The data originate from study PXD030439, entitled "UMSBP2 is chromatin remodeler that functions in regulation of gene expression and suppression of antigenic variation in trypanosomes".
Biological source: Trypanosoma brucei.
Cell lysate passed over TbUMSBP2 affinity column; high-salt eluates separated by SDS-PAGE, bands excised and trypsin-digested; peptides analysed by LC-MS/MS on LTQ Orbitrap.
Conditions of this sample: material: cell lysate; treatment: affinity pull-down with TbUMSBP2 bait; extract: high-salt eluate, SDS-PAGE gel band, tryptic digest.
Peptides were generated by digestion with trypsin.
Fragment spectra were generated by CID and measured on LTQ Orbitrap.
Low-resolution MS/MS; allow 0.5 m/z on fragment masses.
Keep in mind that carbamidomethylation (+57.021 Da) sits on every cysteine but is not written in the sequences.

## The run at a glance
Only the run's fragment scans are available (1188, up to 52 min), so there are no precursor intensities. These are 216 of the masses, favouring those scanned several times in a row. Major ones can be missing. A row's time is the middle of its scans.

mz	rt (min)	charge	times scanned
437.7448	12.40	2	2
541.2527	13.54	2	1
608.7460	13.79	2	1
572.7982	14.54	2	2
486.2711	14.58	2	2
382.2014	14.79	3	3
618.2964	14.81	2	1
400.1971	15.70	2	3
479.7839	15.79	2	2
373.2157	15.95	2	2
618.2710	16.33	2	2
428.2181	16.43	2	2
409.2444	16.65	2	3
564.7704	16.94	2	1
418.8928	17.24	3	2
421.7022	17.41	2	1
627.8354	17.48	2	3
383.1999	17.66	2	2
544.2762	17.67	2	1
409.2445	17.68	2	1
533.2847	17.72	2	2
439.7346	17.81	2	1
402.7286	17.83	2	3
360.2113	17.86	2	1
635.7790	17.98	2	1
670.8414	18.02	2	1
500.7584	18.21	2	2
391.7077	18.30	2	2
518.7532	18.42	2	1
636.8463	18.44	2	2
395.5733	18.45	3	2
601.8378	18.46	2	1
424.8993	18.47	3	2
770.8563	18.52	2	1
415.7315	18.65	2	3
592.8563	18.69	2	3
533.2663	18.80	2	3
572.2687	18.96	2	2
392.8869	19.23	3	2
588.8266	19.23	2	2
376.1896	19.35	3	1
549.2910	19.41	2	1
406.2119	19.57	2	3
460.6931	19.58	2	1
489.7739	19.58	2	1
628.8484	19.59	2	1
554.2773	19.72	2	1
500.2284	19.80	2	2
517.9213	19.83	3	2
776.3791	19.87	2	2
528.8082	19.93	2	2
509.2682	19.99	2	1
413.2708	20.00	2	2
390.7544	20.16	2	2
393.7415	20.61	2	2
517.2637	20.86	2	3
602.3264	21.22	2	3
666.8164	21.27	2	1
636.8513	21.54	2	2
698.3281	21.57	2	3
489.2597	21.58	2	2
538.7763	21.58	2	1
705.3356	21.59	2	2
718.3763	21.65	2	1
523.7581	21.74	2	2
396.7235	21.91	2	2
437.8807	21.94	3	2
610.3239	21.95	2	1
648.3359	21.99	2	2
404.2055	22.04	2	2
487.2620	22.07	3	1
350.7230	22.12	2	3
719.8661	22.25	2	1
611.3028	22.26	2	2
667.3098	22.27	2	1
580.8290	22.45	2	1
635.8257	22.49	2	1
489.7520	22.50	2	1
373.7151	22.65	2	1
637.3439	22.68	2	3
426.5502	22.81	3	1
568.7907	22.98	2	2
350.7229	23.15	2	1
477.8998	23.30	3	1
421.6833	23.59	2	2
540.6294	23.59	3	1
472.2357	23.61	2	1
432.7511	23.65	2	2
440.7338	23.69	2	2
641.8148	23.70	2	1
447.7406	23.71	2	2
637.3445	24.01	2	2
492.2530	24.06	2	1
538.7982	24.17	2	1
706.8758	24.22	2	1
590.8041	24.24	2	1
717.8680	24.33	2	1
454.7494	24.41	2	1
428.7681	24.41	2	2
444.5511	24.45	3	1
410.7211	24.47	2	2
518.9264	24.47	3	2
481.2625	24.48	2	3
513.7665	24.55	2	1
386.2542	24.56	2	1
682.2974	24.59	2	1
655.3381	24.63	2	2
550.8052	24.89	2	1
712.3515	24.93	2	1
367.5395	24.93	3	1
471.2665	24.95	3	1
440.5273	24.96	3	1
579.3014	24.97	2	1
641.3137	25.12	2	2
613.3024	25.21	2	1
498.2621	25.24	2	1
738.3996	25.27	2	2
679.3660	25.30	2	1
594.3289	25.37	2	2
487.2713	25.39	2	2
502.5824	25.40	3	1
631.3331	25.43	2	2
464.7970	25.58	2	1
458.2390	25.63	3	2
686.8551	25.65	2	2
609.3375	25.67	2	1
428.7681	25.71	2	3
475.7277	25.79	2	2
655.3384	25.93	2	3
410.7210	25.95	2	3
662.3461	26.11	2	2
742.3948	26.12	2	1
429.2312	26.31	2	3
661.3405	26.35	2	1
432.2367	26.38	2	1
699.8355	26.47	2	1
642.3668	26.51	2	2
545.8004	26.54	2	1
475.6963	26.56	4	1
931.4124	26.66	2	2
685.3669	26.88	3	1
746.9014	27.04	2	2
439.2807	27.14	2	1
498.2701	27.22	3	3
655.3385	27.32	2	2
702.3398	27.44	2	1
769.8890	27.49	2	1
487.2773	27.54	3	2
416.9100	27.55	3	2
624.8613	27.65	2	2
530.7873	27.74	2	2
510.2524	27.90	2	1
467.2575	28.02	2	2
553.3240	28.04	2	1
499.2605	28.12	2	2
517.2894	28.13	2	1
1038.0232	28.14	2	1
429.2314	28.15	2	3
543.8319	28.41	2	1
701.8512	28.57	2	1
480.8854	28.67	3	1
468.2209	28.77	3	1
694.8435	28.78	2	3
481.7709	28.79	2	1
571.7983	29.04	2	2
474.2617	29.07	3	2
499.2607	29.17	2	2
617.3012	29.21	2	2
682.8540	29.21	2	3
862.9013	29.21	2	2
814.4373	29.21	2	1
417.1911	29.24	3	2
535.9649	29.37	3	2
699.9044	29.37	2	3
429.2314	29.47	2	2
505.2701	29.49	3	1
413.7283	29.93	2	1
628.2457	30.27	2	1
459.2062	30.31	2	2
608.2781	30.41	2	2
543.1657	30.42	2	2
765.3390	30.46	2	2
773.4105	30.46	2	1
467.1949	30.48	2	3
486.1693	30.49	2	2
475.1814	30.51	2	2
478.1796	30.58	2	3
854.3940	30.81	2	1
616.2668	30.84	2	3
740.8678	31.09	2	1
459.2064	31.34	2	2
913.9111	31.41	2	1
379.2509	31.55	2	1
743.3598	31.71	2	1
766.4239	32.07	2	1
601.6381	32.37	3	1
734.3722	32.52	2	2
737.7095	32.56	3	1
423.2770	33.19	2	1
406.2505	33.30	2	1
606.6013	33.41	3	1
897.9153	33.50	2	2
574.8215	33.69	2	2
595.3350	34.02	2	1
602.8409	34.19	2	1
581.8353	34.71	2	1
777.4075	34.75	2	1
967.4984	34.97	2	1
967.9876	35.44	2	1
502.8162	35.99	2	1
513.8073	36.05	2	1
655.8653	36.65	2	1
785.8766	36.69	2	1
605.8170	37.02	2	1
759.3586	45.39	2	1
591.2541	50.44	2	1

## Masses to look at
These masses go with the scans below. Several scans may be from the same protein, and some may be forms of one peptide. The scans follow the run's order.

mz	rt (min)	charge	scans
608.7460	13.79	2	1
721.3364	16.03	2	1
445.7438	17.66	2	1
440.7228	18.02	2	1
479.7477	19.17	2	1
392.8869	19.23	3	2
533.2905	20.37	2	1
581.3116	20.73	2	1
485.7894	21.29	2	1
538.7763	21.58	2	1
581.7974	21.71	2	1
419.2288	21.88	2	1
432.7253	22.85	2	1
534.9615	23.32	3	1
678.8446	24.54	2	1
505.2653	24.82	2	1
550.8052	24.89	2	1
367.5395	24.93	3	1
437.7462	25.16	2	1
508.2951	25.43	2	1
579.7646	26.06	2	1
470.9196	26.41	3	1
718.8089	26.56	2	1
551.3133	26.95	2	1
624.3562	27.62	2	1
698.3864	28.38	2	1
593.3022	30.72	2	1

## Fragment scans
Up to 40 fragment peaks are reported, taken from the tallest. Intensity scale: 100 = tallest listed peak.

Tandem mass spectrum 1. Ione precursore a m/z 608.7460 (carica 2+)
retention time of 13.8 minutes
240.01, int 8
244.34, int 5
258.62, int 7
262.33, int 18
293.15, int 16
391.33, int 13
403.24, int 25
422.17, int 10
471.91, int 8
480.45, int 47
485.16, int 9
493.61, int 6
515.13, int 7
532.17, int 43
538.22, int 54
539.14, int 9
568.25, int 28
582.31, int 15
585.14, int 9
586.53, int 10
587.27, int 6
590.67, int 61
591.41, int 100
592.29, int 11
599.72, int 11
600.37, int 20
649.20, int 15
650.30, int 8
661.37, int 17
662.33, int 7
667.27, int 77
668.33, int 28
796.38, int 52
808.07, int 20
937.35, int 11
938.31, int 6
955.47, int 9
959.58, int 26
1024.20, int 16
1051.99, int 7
What it could be:
* EQYEEM[Oxidation]ESR | 0.99
Source protein: Arginine kinase (Tb09.160.4590, Q38EU9)
Marked peaks: 262.33 (y2) | 391.33 (y3) | 538.22 (y4) | 667.27 (y5) | 796.38 (y6) | 959.58 (y7) | 480.45 (y7^2) | 955.47 (b7) | 244.34 (y2-H2O) | 240.01 (b2-H2O) | 403.24 (b3-H2O) | 532.17 (b4-H2O) | 661.37 (b5-H2O) | 937.35 (b7-H2O) | 599.72 (precursor-H2O^2) | 539.14 (y4 isotope) | 668.33 (y5 isotope)

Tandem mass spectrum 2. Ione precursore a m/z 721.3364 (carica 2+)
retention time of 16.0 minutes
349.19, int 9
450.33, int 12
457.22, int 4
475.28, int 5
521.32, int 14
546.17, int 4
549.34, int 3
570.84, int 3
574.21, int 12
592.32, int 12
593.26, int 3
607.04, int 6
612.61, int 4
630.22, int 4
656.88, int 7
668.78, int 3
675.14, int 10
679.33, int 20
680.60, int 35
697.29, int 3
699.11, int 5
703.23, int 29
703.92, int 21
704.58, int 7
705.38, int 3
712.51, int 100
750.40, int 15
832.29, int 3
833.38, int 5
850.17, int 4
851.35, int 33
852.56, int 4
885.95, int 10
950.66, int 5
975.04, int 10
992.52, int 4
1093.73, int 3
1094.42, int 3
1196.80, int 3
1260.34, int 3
What it could be:
* QSEM[Oxidation]VTASAATSSR | 0.99
Source protein: Uncharacterized protein (Tb11.02.1320, Q386D1)
Marked peaks: 349.19 (y3) | 450.33 (y4) | 521.32 (y5) | 592.32 (y6) | 679.33 (y7) | 750.40 (y8) | 851.35 (y9) | 950.66 (y10) | 549.34 (y11^2) | 992.52 (b10) | 475.28 (b4-NH3) | 574.21 (b5-NH3) | 675.14 (b6-NH3) | 832.29 (b8-H2O) | 712.51 (precursor-H2O^2) | 593.26 (y6 isotope)

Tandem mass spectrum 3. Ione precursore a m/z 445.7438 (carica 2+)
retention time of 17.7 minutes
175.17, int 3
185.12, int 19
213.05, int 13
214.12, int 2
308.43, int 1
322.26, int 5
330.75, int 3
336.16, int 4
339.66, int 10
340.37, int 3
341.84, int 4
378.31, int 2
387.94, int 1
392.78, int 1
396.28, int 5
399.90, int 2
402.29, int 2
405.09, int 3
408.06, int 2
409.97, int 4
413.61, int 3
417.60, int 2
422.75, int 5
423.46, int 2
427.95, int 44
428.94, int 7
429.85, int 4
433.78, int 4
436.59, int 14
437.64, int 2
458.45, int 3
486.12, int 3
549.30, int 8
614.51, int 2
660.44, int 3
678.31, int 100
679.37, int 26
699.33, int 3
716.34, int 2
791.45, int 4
What it could be:
* VIEM[Oxidation]NIR | 0.95
Source protein: fructose-bisphosphatase (Tb09.211.0540, Q38EA4)
Marked peaks: 175.17 (y1) | 402.29 (y3) | 549.30 (y4) | 678.31 (y5) | 339.66 (y5^2) | 791.45 (y6) | 396.28 (y6^2) | 213.05 (b2) | 716.34 (b6) | 660.44 (y5-H2O) | 699.33 (b6-NH3) | 185.12 (a2) | 436.59 (precursor-H2O^2) | 679.37 (y5 isotope)

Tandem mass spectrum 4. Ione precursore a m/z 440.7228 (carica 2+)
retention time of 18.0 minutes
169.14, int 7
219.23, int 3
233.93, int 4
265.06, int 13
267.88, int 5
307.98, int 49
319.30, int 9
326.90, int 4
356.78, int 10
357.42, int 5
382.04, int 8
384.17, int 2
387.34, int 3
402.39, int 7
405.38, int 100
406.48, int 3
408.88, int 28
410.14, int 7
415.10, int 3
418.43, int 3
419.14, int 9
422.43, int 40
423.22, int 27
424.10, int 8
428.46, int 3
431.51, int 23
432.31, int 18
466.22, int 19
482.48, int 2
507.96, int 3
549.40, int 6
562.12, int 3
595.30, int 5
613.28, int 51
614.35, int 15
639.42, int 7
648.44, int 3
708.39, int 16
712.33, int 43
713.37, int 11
What it could be:
* APVFM[Oxidation]GSR | 0.98
Source protein: fructose-bisphosphatase (Tb09.211.0540, Q38EA4)
Marked peaks: 319.30 (y3) | 466.22 (y4) | 613.28 (y5) | 712.33 (y6) | 356.78 (y6^2) | 405.38 (y7^2) | 169.14 (b2) | 415.10 (b4) | 595.30 (y5-H2O) | 387.34 (a4) | 614.35 (y5 isotope) | 713.37 (y6 isotope)

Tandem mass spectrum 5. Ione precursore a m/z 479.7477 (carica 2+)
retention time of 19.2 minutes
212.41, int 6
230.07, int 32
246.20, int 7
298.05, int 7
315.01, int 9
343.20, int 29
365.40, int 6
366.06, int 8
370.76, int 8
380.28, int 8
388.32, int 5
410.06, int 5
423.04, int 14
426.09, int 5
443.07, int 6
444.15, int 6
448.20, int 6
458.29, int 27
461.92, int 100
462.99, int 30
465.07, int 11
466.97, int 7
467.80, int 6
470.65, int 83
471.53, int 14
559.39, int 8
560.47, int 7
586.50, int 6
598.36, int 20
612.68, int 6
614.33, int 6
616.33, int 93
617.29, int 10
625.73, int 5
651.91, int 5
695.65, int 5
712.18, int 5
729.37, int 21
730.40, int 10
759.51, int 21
What it could be:
* DNLGTPDVK | 0.99
Source protein: type I protein arginine methyltransferase (TB927.1.4690, Q4GYA9)
Marked peaks: 246.20 (y2) | 458.29 (y4) | 559.39 (y5) | 616.33 (y6) | 729.37 (y7) | 365.40 (y7^2) | 230.07 (b2) | 343.20 (b3) | 598.36 (b6 or y6-H2O) | 470.65 (precursor-H2O^2) | 617.29 (y6 isotope) | 730.40 (y7 isotope)

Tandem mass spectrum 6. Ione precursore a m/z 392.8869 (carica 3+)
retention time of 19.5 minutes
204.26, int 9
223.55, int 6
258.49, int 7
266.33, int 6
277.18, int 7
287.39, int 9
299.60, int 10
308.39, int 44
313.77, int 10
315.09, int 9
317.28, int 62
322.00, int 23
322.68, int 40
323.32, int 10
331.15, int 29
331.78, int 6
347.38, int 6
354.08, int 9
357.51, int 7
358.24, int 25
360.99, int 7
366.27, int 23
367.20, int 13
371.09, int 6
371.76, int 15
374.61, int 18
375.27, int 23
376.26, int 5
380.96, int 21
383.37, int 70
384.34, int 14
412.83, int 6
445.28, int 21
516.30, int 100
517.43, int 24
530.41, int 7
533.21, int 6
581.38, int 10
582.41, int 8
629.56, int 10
What it could be:
* AKM[Oxidation]NSLAQLGK | 0.99
Source protein: Fructose-bisphosphate aldolase, glycosomal (ALD, P07752)
Marked peaks: 204.26 (y2) | 317.28 (y3) | 445.28 (y4) | 516.30 (y5) | 629.56 (y6) | 347.38 (b3) | 331.15 (b6^2) | 517.43 (y5 isotope)

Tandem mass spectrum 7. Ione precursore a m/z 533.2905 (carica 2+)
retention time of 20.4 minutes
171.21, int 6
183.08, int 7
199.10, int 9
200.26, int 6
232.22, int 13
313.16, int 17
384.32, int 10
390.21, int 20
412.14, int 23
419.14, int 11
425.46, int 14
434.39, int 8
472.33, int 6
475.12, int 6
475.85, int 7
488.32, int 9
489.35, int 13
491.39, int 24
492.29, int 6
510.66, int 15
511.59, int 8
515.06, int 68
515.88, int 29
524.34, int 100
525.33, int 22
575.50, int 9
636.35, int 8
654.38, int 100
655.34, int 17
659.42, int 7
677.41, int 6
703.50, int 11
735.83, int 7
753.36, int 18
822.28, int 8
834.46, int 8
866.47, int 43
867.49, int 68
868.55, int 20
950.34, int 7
What it could be:
* VVNVYTGTGR | 0.99
Source protein: 40S ribosomal protein S4 (Tb11.02.1085, Q386F2)
Marked peaks: 232.22 (y2) | 390.21 (y4) | 491.39 (y5) | 654.38 (y6) | 753.36 (y7) | 867.49 (y8) | 434.39 (y8^2) | 199.10 (b2) | 313.16 (b3) | 412.14 (b4) | 575.50 (b5) | 834.46 (b8) | 636.35 (y6-H2O) | 425.46 (y8-H2O^2) | 659.42 (b6-NH3) | 171.21 (a2) | 384.32 (a4) | 524.34 (precursor-H2O^2) | 492.29 (y5 isotope) | 655.34 (y6 isotope) | 868.55 (y8 isotope)

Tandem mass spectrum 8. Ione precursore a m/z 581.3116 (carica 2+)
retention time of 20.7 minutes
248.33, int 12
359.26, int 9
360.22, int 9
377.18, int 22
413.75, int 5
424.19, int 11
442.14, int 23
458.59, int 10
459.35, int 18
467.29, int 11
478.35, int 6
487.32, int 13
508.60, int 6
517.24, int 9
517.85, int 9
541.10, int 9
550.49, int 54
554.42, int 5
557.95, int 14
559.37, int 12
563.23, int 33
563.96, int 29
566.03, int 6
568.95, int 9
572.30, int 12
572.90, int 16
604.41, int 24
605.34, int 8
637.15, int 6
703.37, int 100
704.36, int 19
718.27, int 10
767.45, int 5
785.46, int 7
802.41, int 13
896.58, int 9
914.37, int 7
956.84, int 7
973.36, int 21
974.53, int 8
What it could be:
* TSGNVVNIETK | 0.99
Source protein: Arginine N-methyltransferase, putative (Tb10.70.3860, Q38BP3)
Marked peaks: 248.33 (y2) | 377.18 (y3) | 604.41 (y5) | 703.37 (y6) | 802.41 (y7) | 973.36 (y9) | 487.32 (y9^2) | 360.22 (b4) | 914.37 (b9) | 359.26 (y3-H2O) | 478.35 (y9-H2O^2) | 442.14 (b5-NH3) | 541.10 (b6-NH3) | 767.45 (b8-H2O) | 572.30 (precursor-H2O^2) | 605.34 (y5 isotope) | 704.36 (y6 isotope) | 974.53 (y9 isotope)

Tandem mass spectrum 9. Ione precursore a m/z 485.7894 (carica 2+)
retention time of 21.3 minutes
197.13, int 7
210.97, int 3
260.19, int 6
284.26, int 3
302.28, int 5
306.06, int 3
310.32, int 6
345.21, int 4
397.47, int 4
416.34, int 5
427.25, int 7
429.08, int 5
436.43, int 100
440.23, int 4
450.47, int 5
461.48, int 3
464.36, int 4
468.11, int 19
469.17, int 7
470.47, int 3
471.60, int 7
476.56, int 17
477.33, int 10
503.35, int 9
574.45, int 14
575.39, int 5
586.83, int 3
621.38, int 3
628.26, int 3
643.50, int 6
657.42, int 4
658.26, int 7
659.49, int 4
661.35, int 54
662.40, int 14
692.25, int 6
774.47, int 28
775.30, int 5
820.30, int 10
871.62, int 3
What it could be:
* VPISASAVAR | 0.99
Source protein: ribose-phosphate diphosphokinase (Tb10.6k15.0970, Q38A32)
Marked peaks: 345.21 (y3) | 416.34 (y4) | 503.35 (y5) | 574.45 (y6) | 661.35 (y7) | 774.47 (y8) | 871.62 (y9) | 436.43 (y9^2) | 197.13 (b2) | 310.32 (b3) | 476.56 (precursor-H2O^2) | 575.39 (y6 isotope) | 662.40 (y7 isotope) | 775.30 (y8 isotope)

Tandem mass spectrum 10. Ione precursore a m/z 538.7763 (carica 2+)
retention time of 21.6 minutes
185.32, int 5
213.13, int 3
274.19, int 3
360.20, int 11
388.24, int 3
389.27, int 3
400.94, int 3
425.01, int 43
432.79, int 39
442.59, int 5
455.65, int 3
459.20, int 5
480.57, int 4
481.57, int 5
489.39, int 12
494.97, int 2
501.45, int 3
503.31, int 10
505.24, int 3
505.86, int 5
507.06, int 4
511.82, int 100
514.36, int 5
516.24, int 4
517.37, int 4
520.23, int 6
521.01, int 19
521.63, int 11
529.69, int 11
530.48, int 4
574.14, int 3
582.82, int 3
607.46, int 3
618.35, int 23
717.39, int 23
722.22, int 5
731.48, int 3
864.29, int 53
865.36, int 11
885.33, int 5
What it could be:
* VIM[Oxidation]VDDNVR | 0.99
Source protein: Mitochondrial import inner membrane translocase subunit TIM50 (Tb09.160.4480, Q38EV9)
Marked peaks: 274.19 (y2) | 388.24 (y3) | 503.31 (y4) | 618.35 (y5) | 717.39 (y6) | 864.29 (y7) | 432.79 (y7^2) | 489.39 (y8^2) | 213.13 (b2) | 360.20 (b3) | 459.20 (b4) | 885.33 (b8-NH3) | 185.32 (a2) | 529.69 (precursor-H2O^2) | 865.36 (y7 isotope)

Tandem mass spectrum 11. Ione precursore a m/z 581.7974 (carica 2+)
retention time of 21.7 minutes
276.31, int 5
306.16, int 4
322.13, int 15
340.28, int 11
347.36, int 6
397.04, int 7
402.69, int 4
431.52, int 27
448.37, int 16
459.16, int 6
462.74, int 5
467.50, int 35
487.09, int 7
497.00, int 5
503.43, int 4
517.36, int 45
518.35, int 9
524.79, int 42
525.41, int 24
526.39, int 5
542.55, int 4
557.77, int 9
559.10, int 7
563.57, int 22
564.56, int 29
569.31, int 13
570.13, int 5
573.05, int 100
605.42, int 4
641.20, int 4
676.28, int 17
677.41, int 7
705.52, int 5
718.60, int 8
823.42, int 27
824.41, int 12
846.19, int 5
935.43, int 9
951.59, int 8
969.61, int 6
What it could be:
* NPQFVETATR | 0.99
Source protein: STI1 domain-containing protein (Tb06.4F7.320, Q585Z8)
Marked peaks: 276.31 (y2) | 347.36 (y3) | 448.37 (y4) | 676.28 (y6) | 823.42 (y7) | 951.59 (y8) | 524.79 (y9^2) | 340.28 (b3) | 487.09 (b4) | 467.50 (y8-H2O^2) | 322.13 (b3-H2O) | 569.31 (b5-NH3) | 459.16 (a4) | 573.05 (precursor-H2O^2) | 570.13 (b5-NH3 isotope) | 677.41 (y6 isotope) | 824.41 (y7 isotope)

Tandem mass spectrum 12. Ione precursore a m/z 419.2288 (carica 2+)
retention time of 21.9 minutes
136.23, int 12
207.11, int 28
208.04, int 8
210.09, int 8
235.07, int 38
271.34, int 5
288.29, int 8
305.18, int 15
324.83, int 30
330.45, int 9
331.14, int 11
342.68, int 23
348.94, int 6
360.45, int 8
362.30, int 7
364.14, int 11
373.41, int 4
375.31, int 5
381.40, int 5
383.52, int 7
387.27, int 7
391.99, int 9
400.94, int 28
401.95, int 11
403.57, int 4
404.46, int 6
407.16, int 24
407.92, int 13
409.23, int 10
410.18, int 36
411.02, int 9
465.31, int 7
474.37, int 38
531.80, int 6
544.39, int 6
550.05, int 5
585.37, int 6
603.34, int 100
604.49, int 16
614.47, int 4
What it could be:
* AYESVLR | 0.95
Source protein: Arginine N-methyltransferase, putative (Tb10.70.3860, Q38BP3)
Marked peaks: 288.29 (y2) | 387.27 (y3) | 474.37 (y4) | 603.34 (y5) | 235.07 (b2) | 364.14 (b3) | 585.37 (y5-H2O) | 207.11 (a2) | 410.18 (precursor-H2O^2) | 604.49 (y5 isotope)

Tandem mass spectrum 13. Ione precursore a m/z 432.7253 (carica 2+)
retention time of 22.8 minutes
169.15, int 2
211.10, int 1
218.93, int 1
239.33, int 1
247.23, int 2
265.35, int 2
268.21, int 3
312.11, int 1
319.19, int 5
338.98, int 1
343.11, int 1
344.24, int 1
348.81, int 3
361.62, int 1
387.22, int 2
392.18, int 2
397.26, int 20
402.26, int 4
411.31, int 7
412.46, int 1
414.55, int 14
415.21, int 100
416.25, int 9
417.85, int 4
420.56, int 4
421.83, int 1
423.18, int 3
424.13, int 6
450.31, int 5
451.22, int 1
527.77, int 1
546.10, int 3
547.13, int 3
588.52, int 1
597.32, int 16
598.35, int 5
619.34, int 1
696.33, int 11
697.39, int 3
Relative to scan 4, the neutral mass is about 16.00 Da lighter. Recurring here: that scan's b2, b4 and y3. Moved by the same mass, divided by the ion's charge: that scan's y4 to 450.31, y5 to 597.32, y6 to 696.33, y6^2 to 348.81.
What it could be:
* APVFMGSR | 0.98
Source protein: fructose-bisphosphatase (Tb09.211.0540, Q38EA4)
Marked peaks: 319.19 (y3) | 450.31 (y4) | 597.32 (y5) | 696.33 (y6) | 348.81 (y6^2) | 169.15 (b2) | 268.21 (b3) | 415.21 (b4) | 397.26 (b4-H2O or y7^2) | 416.25 (b4 isotope) | 451.22 (y4 isotope) | 598.35 (y5 isotope) | 697.39 (y6 isotope)

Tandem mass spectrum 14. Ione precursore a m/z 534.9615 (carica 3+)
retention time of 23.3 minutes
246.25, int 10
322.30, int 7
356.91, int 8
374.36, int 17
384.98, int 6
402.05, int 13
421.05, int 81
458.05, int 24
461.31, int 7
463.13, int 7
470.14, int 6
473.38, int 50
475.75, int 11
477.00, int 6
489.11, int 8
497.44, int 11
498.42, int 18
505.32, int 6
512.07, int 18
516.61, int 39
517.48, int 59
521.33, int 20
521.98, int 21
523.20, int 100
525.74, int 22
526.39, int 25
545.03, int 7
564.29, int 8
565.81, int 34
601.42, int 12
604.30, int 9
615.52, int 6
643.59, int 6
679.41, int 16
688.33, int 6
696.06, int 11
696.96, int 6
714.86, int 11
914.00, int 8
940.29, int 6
What it could be:
* KVIGVDCSTVAVQAR | 0.99
Source protein: type I protein arginine methyltransferase (TB927.1.4690, Q4GYA9)
Marked peaks: 246.25 (y2) | 374.36 (y3) | 473.38 (y4) | 643.59 (y6) | 322.30 (y6^2) | 688.33 (y13^2) | 497.44 (b5) | 565.81 (b11^2) | 615.52 (b12^2) | 714.86 (b14^2) | 526.39 (y5-H2O) | 545.03 (y10-H2O^2) | 521.33 (b10-H2O^2) | 679.41 (b13^2 or y13-H2O^2)

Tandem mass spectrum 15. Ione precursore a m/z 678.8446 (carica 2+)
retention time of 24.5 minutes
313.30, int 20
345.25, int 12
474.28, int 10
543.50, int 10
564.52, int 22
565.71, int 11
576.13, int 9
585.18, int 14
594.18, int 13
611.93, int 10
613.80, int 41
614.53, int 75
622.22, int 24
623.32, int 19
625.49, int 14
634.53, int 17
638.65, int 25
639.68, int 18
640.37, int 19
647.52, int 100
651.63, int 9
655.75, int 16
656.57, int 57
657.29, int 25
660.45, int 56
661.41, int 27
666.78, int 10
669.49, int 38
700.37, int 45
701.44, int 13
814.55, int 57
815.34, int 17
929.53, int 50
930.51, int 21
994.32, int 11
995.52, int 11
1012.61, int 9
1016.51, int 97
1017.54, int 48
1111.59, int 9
What it could be:
* IGGLSDNPEEVAR | 0.99
Source protein: STI1 domain-containing protein (Tb06.4F7.320, Q585Z8)
Marked peaks: 345.25 (y3) | 474.28 (y4) | 700.37 (y6) | 814.55 (y7) | 929.53 (y8) | 1016.51 (y9) | 543.50 (b6) | 657.29 (b7) | 1012.61 (b10) | 1111.59 (b11) | 640.37 (b7-NH3) | 313.30 (a4) | 669.49 (precursor-H2O^2) | 701.44 (y6 isotope) | 930.51 (y8 isotope) | 1017.54 (y9 isotope)

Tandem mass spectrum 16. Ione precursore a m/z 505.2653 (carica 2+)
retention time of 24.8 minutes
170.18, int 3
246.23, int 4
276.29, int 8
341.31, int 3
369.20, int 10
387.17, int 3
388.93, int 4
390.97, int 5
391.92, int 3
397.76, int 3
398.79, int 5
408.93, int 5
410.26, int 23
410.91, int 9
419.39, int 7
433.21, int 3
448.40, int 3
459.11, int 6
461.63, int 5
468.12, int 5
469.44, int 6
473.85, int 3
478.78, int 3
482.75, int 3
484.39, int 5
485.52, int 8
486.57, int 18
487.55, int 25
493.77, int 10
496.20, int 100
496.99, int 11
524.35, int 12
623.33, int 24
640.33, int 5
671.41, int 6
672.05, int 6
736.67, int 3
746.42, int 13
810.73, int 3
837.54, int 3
What it could be:
* GDTLVYDVK | 0.98
Source protein: 40S ribosomal protein S4 (Tb11.02.1085, Q386F2)
Marked peaks: 524.35 (y4) | 623.33 (y5) | 837.54 (y7) | 419.39 (y7^2) | 387.17 (b4) | 410.26 (y7-H2O^2) | 369.20 (b4-H2O) | 746.42 (b7-H2O) | 496.20 (precursor-H2O^2)

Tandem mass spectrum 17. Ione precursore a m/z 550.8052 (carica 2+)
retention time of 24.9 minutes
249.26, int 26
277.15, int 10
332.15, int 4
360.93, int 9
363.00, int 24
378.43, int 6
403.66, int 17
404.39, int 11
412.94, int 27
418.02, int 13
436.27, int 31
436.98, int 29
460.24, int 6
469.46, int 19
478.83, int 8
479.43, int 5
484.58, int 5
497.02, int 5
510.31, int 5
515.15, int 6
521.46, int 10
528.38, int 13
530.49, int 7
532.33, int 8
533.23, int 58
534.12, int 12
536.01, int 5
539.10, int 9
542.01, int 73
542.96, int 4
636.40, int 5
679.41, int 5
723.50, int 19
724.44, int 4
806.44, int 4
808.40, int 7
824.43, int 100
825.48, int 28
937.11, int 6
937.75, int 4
What it could be:
* YLTSDVFKK | 0.99
Source protein: Arginine kinase (Tb09.160.4590, Q38EU9)
Marked peaks: 521.46 (y4) | 636.40 (y5) | 723.50 (y6) | 824.43 (y7) | 412.94 (y7^2) | 469.46 (y8^2) | 277.15 (b2) | 378.43 (b3) | 679.41 (b6) | 806.44 (y7-H2O) | 808.40 (b7-H2O) | 249.26 (a2) | 542.01 (precursor-H2O^2) | 724.44 (y6 isotope) | 825.48 (y7 isotope)

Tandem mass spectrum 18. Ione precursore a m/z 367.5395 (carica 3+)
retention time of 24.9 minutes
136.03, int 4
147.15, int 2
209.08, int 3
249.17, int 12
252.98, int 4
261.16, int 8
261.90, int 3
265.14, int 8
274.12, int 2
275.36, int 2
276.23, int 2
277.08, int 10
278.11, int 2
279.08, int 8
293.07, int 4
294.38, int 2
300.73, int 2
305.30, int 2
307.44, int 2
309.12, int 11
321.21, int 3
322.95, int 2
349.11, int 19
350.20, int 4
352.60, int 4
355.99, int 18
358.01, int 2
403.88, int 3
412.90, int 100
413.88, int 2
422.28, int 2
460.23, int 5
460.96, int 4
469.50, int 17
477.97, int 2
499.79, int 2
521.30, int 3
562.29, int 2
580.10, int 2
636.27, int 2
Same neutral mass as scan 17, in a different charge state and at about the same time. Recurring here: that scan's b2, y4, y5, y7^2 and y8^2.
What it could be:
* YLTSDVFKK | 0.99
Source protein: Arginine kinase (Tb09.160.4590, Q38EU9)
Marked peaks: 147.15 (y1) | 422.28 (y3) | 521.30 (y4) | 261.16 (y4^2) | 636.27 (y5) | 412.90 (y7^2) | 469.50 (y8^2) | 277.08 (b2) | 249.17 (a2)

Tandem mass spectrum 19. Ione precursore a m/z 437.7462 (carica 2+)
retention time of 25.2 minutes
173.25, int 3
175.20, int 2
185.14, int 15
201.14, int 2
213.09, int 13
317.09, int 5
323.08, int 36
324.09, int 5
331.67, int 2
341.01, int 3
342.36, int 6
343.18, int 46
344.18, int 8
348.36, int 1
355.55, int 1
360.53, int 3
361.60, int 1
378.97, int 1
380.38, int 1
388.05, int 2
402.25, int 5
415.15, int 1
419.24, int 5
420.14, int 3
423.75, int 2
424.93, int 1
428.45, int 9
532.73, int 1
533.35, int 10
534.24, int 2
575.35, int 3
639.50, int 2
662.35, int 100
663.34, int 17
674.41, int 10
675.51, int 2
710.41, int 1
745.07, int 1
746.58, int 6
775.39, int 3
Against scan 3, this peptide measures about 16.00 Da lighter. Shared peaks include that scan's b2 and y3. Moved by the same mass: that scan's y4 to 533.35, y5 to 662.35, y6 to 775.39.
What it could be:
* VIEMNIR | 0.95
Source protein: fructose-bisphosphatase (Tb09.211.0540, Q38EA4)
Marked peaks: 402.25 (y3) | 533.35 (y4) | 662.35 (y5) | 775.39 (y6) | 213.09 (b2) | 342.36 (b3) | 185.14 (a2) | 534.24 (y4 isotope) | 663.34 (y5 isotope)

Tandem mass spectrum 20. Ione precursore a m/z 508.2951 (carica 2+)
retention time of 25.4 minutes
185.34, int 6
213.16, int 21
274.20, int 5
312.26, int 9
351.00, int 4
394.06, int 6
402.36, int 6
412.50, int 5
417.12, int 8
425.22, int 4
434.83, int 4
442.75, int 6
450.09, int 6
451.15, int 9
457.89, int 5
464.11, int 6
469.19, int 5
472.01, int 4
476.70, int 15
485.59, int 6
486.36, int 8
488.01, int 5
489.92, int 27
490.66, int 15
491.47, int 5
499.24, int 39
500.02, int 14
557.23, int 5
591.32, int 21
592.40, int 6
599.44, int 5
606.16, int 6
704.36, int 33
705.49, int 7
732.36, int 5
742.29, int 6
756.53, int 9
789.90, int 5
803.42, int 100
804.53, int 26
What it could be:
* VIVIDSDVR | 0.98
Source protein: Mitochondrial import inner membrane translocase subunit TIM50 (Tb09.160.4460, Q38EW0)
Marked peaks: 274.20 (y2) | 591.32 (y5) | 704.36 (y6) | 803.42 (y7) | 402.36 (y7^2) | 213.16 (b2) | 312.26 (b3) | 425.22 (b4) | 742.29 (b7) | 499.24 (precursor-H2O^2) | 592.40 (y5 isotope) | 705.49 (y6 isotope) | 804.53 (y7 isotope)

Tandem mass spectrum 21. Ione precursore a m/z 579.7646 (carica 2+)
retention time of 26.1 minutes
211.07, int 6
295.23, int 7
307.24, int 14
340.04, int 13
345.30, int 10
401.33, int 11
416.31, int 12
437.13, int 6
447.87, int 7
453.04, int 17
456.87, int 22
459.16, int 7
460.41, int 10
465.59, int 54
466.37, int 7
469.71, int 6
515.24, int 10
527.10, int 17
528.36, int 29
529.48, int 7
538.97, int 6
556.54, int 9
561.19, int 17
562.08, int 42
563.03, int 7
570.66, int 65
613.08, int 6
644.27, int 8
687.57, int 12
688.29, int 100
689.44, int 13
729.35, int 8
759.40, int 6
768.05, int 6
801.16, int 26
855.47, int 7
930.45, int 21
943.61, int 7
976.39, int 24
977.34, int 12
What it could be:
* EVELCM[Oxidation]SFK | 0.99
Source protein: fructose-bisphosphatase (Tb09.211.0540, Q38EA4)
Marked peaks: 528.36 (y4) | 688.29 (y5) | 801.16 (y6) | 401.33 (y6^2) | 930.45 (y7) | 465.59 (y7^2) | 515.24 (y8^2) | 456.87 (y7-H2O^2) | 211.07 (b2-H2O) | 340.04 (b3-H2O) | 570.66 (precursor-H2O^2) | 529.48 (y4 isotope) | 689.44 (y5 isotope)

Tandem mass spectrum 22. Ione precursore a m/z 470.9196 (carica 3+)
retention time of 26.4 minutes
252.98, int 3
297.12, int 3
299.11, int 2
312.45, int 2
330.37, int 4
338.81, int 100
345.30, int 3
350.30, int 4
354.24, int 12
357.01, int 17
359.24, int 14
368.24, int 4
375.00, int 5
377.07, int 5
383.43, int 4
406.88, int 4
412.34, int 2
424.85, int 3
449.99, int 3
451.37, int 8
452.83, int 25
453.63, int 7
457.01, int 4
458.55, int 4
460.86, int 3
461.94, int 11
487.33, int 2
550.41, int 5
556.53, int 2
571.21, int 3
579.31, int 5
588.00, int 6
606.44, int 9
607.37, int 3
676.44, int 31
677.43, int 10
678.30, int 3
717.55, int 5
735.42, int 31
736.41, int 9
What it could be:
* AKTGETFPQYLR | 0.99
Source protein: Fructose-bisphosphate aldolase, glycosomal (ALD, P07752)
Marked peaks: 451.37 (y3) | 579.31 (y4) | 676.44 (y5) | 338.81 (y5^2) | 412.34 (y6^2) | 606.44 (y10^2) | 487.33 (b5) | 735.42 (b7) | 368.24 (b7^2) | 359.24 (b7-H2O^2) | 677.43 (y5 isotope) | 736.41 (b7 isotope)

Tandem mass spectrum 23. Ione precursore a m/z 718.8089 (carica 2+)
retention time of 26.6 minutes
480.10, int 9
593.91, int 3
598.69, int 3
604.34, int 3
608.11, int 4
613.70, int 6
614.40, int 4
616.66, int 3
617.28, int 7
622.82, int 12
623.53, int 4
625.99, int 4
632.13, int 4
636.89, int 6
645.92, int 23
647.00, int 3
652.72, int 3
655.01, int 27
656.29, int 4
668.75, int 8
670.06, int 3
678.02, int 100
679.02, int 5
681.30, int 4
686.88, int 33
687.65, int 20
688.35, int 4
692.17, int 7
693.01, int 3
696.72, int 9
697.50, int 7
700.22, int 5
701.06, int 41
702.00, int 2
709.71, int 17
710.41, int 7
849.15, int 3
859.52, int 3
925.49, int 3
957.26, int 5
What it could be: none found

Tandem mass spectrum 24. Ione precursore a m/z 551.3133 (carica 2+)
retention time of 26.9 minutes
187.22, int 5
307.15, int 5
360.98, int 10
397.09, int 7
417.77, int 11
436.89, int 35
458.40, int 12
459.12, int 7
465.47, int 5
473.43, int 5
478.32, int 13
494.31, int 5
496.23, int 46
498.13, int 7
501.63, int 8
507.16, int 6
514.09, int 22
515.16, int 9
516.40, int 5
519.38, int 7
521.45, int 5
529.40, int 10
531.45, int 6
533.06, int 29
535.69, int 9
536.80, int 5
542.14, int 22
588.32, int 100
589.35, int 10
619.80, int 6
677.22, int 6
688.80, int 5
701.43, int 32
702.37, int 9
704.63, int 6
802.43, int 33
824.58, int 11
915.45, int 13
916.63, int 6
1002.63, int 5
What it could be:
* VSITLPDSAAK | 0.90
Source protein: Uncharacterized protein (Tb11.02.1320, Q386D1)
Marked peaks: 588.32 (y6) | 701.43 (y7) | 802.43 (y8) | 915.45 (y9) | 458.40 (y9^2) | 1002.63 (y10) | 501.63 (y10^2) | 187.22 (b2) | 496.23 (b5-H2O) | 542.14 (precursor-H2O^2) | 589.35 (y6 isotope) | 702.37 (y7 isotope) | 916.63 (y9 isotope)

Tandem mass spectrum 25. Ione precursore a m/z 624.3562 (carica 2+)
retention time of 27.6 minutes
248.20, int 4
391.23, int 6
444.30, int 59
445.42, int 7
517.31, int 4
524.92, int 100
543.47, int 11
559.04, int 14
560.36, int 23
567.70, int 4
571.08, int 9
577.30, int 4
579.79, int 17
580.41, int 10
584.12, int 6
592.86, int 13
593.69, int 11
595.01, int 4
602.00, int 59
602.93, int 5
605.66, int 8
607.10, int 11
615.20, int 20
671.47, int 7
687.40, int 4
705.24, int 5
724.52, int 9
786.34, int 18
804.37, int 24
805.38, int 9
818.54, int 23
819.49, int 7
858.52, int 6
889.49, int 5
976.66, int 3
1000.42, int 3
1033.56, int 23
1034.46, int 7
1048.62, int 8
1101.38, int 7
What it could be:
* ITGSAFQVPVTK | 0.99
Source protein: Glyceraldehyde-3-phosphate dehydrogenase, putative (Tb09.211.1370, Q38E18)
Marked peaks: 248.20 (y2) | 444.30 (y4) | 543.47 (y5) | 671.47 (y6) | 818.54 (y7) | 889.49 (y8) | 976.66 (y9) | 1033.56 (y10) | 517.31 (y10^2) | 577.30 (b6) | 705.24 (b7) | 804.37 (b8) | 1000.42 (b10) | 687.40 (b7-H2O) | 786.34 (b8-H2O) | 615.20 (precursor-H2O^2) | 805.38 (b8 isotope) | 819.49 (y7 isotope) | 1034.46 (y10 isotope)

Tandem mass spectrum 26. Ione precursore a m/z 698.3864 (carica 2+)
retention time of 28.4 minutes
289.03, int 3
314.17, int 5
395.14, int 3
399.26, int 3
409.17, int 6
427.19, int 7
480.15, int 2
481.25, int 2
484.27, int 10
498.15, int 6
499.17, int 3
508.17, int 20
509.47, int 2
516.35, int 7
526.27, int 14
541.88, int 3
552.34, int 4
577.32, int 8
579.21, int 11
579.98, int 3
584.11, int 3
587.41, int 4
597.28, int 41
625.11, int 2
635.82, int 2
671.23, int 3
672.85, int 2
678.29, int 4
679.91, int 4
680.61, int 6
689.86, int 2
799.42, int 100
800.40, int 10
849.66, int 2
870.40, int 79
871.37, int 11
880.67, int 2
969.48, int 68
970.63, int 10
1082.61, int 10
What it could be:
* ELAIVAPDAGAVNR | 0.99
Source protein: ribose-phosphate diphosphokinase (Tb10.6k15.0970, Q38A32)
Marked peaks: 289.03 (y2) | 516.35 (y5) | 587.41 (y6) | 799.42 (y8) | 870.40 (y9) | 969.48 (y10) | 1082.61 (y11) | 541.88 (y11^2) | 577.32 (y12^2) | 314.17 (b3) | 427.19 (b4) | 526.27 (b5) | 597.28 (b6) | 409.17 (b4-H2O) | 508.17 (b5-H2O) | 579.21 (b6-H2O) | 399.26 (a4) | 800.40 (y8 isotope) | 871.37 (y9 isotope) | 970.63 (y10 isotope)

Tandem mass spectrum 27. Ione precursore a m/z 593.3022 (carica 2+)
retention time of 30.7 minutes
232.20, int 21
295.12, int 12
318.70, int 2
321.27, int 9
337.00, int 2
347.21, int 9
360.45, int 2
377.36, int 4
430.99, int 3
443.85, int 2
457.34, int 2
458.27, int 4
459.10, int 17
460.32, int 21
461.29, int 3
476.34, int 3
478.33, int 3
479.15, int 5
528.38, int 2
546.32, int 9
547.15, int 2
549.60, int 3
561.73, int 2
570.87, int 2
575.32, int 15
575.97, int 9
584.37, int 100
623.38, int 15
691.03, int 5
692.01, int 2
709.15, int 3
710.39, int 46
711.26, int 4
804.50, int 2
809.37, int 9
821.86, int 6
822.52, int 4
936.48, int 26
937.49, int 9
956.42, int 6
What it could be:
* QTFVSYIDGR | 0.99
Source protein: Uncharacterized protein (Tb10.61.0540, Q387T8)
Marked peaks: 232.20 (y2) | 347.21 (y3) | 460.32 (y4) | 623.38 (y5) | 710.39 (y6) | 809.37 (y7) | 956.42 (y8) | 377.36 (b3) | 476.34 (b4) | 458.27 (b4-H2O) | 546.32 (b5-NH3) | 822.52 (b7-NH3) | 936.48 (b8-H2O) | 584.37 (precursor-H2O^2) | 461.29 (y4 isotope) | 547.15 (b5-NH3 isotope) | 711.26 (y6 isotope)

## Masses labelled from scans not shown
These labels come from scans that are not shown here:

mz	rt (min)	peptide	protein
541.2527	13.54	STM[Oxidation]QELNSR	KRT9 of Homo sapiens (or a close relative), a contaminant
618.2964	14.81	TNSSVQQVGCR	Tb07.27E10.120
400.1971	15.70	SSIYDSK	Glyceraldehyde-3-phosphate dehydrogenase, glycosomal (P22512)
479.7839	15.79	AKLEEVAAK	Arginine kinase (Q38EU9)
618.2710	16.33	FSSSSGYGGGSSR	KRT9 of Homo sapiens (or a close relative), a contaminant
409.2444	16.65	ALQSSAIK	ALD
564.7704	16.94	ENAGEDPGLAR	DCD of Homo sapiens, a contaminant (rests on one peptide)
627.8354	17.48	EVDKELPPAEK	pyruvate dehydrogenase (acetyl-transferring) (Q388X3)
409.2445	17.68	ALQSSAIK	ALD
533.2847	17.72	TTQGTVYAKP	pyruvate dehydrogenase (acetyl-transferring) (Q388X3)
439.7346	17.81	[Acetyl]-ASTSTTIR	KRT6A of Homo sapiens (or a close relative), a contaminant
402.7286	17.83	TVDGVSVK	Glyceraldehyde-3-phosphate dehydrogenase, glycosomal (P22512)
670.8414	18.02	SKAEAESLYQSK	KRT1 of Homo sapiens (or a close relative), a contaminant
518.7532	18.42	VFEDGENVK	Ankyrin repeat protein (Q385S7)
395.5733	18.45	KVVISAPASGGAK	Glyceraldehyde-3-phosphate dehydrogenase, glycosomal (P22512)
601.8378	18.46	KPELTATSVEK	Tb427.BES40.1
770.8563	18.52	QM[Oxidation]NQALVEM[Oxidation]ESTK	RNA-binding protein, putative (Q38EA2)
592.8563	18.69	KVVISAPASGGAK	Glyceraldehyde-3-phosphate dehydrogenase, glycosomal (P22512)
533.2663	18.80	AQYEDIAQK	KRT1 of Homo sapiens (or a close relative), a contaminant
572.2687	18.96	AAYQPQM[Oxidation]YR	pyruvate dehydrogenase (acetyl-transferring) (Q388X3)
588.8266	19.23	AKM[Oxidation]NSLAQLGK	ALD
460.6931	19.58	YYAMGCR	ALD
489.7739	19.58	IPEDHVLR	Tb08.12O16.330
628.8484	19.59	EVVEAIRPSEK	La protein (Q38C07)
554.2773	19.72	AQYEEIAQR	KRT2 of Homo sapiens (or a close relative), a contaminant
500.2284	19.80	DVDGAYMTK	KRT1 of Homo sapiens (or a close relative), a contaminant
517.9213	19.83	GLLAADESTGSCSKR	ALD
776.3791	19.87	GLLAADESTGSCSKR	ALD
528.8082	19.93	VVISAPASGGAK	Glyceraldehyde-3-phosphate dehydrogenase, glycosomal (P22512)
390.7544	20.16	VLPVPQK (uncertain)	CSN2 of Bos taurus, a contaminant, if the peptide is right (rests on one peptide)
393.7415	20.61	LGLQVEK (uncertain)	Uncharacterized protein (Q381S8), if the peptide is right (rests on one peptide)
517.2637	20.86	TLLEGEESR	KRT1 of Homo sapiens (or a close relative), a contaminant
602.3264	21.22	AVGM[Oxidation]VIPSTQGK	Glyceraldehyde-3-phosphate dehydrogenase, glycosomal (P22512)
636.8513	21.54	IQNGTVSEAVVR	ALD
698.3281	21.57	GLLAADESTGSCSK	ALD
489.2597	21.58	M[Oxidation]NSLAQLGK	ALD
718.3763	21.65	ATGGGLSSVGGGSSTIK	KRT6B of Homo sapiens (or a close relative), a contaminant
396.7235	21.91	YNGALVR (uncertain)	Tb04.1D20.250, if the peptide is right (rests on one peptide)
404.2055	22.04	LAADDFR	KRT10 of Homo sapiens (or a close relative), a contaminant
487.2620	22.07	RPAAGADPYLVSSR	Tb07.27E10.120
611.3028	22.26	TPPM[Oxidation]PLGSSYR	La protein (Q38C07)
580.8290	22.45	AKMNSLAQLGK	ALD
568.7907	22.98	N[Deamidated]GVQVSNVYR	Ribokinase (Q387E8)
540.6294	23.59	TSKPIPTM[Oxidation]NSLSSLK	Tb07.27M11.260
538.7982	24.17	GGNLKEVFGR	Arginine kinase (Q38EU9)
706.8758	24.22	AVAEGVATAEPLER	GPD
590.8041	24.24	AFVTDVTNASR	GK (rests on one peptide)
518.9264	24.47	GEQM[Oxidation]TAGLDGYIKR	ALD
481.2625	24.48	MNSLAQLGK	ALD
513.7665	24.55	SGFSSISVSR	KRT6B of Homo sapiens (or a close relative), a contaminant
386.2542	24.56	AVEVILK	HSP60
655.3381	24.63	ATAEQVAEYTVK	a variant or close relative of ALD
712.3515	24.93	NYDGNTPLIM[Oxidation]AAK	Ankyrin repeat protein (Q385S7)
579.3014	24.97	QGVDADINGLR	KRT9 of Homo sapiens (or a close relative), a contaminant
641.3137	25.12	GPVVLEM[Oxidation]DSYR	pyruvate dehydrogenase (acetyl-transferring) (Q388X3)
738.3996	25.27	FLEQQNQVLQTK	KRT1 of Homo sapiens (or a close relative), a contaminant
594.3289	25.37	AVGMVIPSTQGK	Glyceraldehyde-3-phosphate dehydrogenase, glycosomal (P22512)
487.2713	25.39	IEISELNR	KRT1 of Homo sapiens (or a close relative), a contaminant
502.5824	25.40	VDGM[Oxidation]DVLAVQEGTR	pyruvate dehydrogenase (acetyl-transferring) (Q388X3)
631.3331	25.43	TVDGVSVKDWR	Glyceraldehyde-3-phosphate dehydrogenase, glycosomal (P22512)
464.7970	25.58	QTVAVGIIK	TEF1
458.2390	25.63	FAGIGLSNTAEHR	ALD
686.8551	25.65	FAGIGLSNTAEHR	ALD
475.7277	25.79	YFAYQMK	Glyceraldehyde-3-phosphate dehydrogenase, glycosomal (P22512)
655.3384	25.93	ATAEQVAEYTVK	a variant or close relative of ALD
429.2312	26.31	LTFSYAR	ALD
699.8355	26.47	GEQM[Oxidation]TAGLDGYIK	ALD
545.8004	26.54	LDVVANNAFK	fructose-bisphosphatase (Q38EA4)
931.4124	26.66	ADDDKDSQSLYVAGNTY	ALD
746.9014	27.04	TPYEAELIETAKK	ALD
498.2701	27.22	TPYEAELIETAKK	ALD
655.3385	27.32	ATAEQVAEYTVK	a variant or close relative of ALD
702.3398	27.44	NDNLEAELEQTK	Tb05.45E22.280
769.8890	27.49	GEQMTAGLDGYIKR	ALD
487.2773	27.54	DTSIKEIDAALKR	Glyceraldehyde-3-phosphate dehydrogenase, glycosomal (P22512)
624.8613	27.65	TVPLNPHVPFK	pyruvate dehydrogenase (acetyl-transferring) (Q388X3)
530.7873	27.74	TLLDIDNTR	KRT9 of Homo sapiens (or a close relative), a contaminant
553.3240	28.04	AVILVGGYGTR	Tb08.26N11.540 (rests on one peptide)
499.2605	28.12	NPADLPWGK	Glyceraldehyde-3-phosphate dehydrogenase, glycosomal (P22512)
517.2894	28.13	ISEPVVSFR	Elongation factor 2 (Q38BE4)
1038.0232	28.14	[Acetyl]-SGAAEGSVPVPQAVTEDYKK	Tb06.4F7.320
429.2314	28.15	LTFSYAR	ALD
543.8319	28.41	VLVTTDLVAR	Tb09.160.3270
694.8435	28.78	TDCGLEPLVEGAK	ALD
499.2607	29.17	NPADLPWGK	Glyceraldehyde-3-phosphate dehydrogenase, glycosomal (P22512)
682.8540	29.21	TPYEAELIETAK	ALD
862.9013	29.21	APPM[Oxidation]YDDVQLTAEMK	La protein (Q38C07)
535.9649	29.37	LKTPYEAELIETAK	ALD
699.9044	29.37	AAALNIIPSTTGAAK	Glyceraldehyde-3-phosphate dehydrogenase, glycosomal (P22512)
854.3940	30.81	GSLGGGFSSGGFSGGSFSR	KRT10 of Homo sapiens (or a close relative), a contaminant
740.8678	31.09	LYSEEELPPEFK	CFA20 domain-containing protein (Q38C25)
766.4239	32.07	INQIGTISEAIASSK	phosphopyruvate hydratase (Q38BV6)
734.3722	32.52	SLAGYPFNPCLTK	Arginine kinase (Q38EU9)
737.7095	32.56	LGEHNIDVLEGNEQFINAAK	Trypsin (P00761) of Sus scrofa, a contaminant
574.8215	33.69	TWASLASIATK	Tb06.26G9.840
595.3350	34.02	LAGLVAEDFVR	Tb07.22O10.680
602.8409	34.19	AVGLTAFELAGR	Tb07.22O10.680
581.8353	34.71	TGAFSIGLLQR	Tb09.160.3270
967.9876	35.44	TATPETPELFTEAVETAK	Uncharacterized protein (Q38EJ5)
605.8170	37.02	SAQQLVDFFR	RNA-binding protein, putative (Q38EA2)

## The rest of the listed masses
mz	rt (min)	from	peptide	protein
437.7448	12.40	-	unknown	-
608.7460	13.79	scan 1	EQYEEM[Oxidation]ESR	Arginine kinase (Q38EU9)
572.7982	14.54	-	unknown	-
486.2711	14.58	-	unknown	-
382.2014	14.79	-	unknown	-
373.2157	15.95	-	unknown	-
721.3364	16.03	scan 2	QSEM[Oxidation]VTASAATSSR	Uncharacterized protein (Q386D1)
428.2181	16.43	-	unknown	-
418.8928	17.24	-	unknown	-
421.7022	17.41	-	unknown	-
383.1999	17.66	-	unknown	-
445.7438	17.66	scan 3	VIEM[Oxidation]NIR	fructose-bisphosphatase (Q38EA4)
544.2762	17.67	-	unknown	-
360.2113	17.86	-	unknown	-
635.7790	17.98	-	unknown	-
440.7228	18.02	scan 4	APVFM[Oxidation]GSR	fructose-bisphosphatase (Q38EA4)
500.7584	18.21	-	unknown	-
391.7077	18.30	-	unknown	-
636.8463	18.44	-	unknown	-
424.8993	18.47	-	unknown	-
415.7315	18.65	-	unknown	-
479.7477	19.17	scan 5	DNLGTPDVK	type I protein arginine methyltransferase (Q4GYA9)
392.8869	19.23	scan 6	AKM[Oxidation]NSLAQLGK	ALD
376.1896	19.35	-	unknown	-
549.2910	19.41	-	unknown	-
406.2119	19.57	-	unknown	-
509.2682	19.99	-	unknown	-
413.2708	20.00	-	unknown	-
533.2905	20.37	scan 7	VVNVYTGTGR	40S ribosomal protein S4 (Q386F2)
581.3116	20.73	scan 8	TSGNVVNIETK	Arginine N-methyltransferase, putative (Q38BP3)
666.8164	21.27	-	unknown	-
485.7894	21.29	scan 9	VPISASAVAR	ribose-phosphate diphosphokinase (Q38A32)
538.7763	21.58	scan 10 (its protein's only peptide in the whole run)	VIM[Oxidation]VDDNVR	Mitochondrial import inner membrane translocase subunit TIM50 (Q38EV9) (rests on one peptide)
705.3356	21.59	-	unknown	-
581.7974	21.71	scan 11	NPQFVETATR	Tb06.4F7.320
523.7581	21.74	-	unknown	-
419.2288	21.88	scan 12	AYESVLR	Arginine N-methyltransferase, putative (Q38BP3)
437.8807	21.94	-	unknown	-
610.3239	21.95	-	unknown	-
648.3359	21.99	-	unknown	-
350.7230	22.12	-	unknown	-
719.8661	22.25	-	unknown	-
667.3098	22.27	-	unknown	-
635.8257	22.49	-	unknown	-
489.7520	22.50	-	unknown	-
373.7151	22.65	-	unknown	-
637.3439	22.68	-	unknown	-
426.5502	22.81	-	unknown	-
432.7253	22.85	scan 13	APVFMGSR	fructose-bisphosphatase (Q38EA4)
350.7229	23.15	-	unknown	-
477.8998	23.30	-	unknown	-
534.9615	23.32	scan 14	KVIGVDCSTVAVQAR	type I protein arginine methyltransferase (Q4GYA9)
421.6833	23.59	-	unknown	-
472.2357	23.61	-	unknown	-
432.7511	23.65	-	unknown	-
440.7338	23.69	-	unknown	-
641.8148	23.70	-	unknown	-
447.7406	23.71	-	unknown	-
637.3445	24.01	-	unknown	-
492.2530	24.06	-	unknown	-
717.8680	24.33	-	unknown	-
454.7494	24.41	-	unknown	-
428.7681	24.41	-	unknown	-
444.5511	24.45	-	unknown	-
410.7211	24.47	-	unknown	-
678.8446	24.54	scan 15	IGGLSDNPEEVAR	Tb06.4F7.320
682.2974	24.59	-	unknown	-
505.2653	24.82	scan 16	GDTLVYDVK	40S ribosomal protein S4 (Q386F2)
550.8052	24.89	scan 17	YLTSDVFKK	Arginine kinase (Q38EU9)
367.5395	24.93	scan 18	YLTSDVFKK	Arginine kinase (Q38EU9)
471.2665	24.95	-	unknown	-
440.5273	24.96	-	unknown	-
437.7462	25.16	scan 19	VIEMNIR	fructose-bisphosphatase (Q38EA4)
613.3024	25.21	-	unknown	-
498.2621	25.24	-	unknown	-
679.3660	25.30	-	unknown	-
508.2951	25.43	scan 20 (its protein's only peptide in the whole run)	VIVIDSDVR	Mitochondrial import inner membrane translocase subunit TIM50 (Q38EW0) (rests on one peptide)
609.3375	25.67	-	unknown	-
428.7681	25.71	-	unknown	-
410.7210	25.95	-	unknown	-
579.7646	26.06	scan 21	EVELCM[Oxidation]SFK	fructose-bisphosphatase (Q38EA4)
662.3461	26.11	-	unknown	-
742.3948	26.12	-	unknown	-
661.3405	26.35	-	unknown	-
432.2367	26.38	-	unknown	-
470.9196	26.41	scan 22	AKTGETFPQYLR	ALD
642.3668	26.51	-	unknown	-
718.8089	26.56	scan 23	unknown	-
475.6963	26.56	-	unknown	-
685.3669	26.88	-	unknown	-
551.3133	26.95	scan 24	VSITLPDSAAK	Uncharacterized protein (Q386D1)
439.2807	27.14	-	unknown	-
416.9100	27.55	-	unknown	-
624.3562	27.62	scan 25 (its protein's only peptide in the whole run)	ITGSAFQVPVTK	Glyceraldehyde-3-phosphate dehydrogenase, putative (Q38E18) (rests on one peptide)
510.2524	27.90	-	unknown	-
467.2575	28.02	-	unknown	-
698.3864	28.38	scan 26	ELAIVAPDAGAVNR	ribose-phosphate diphosphokinase (Q38A32)
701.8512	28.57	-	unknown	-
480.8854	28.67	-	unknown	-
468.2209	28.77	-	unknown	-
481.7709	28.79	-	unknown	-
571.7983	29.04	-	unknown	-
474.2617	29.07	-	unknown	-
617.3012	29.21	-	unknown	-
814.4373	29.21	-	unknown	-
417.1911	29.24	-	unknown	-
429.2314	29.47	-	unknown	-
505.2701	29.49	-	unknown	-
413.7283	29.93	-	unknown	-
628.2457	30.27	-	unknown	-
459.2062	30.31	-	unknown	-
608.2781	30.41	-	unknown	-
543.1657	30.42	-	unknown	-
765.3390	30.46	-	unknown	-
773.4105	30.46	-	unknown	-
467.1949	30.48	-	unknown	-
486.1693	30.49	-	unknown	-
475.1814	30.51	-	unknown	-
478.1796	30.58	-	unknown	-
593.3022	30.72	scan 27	QTFVSYIDGR	Uncharacterized protein (Q387T8)
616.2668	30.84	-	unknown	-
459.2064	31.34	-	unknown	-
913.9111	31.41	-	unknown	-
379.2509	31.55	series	likely a PEG-type polymer or detergent, one of a series 44.026 Da apart in neutral mass	-
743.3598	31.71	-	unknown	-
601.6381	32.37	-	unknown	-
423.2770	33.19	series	likely a PEG-type polymer or detergent, one of a series 44.026 Da apart in neutral mass	-
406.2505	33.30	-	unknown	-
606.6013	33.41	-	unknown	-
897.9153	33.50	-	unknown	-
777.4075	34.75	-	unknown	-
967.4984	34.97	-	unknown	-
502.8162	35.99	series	likely a PEG-type polymer or detergent, one of a series 44.026 Da apart in neutral mass	-
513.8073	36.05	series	likely a PEG-type polymer or detergent, one of a series 44.026 Da apart in neutral mass	-
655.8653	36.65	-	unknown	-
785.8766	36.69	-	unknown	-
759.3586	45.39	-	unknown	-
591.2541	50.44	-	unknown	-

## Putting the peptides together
- Scans 1, 17 and 18: 2 peptides of Arginine kinase (Tb09.160.4590, Q38EU9). These scans cover residues 30-38 and 143-151 of its 356 residues.
- Scans 2 and 24: 2 peptides of Uncharacterized protein (Tb11.02.1320, Q386D1). These scans cover residues 263-276 and 331-341 of its 354 residues.
- Scans 3, 4, 13, 19 and 21: 3 peptides of fructose-bisphosphatase (Tb09.211.0540, Q38EA4). These scans cover residues 40-46, 317-324 and 326-334 of its 350 residues.
- Scans 5 and 14: 2 peptides of type I protein arginine methyltransferase (TB927.1.4690, Q4GYA9). These scans cover residues 78-92 and 146-154 of its 345 residues.
- Scans 6 and 22: 2 peptides of Fructose-bisphosphate aldolase, glycosomal (ALD, P07752). These scans cover residues 97-108 and 342-352 of its 372 residues.
- Scans 7 and 16: 2 peptides of 40S ribosomal protein S4 (Tb11.02.1085, Q386F2). These scans cover residues 123-132 and 154-162 of its 273 residues.
- Scans 8 and 12: 2 peptides of Arginine N-methyltransferase, putative (Tb10.70.3860, Q38BP3). These scans cover residues 132-138 and 416-426 of its 434 residues.
- Scans 9 and 26: 2 peptides of ribose-phosphate diphosphokinase (Tb10.6k15.0970, Q38A32). These scans cover residues 125-134 and 185-198 of its 377 residues.
- Scans 11 and 15: 2 peptides of STI1 domain-containing protein (Tb06.4F7.320, Q585Z8). These scans cover residues 285-294 and 312-324 of its 416 residues.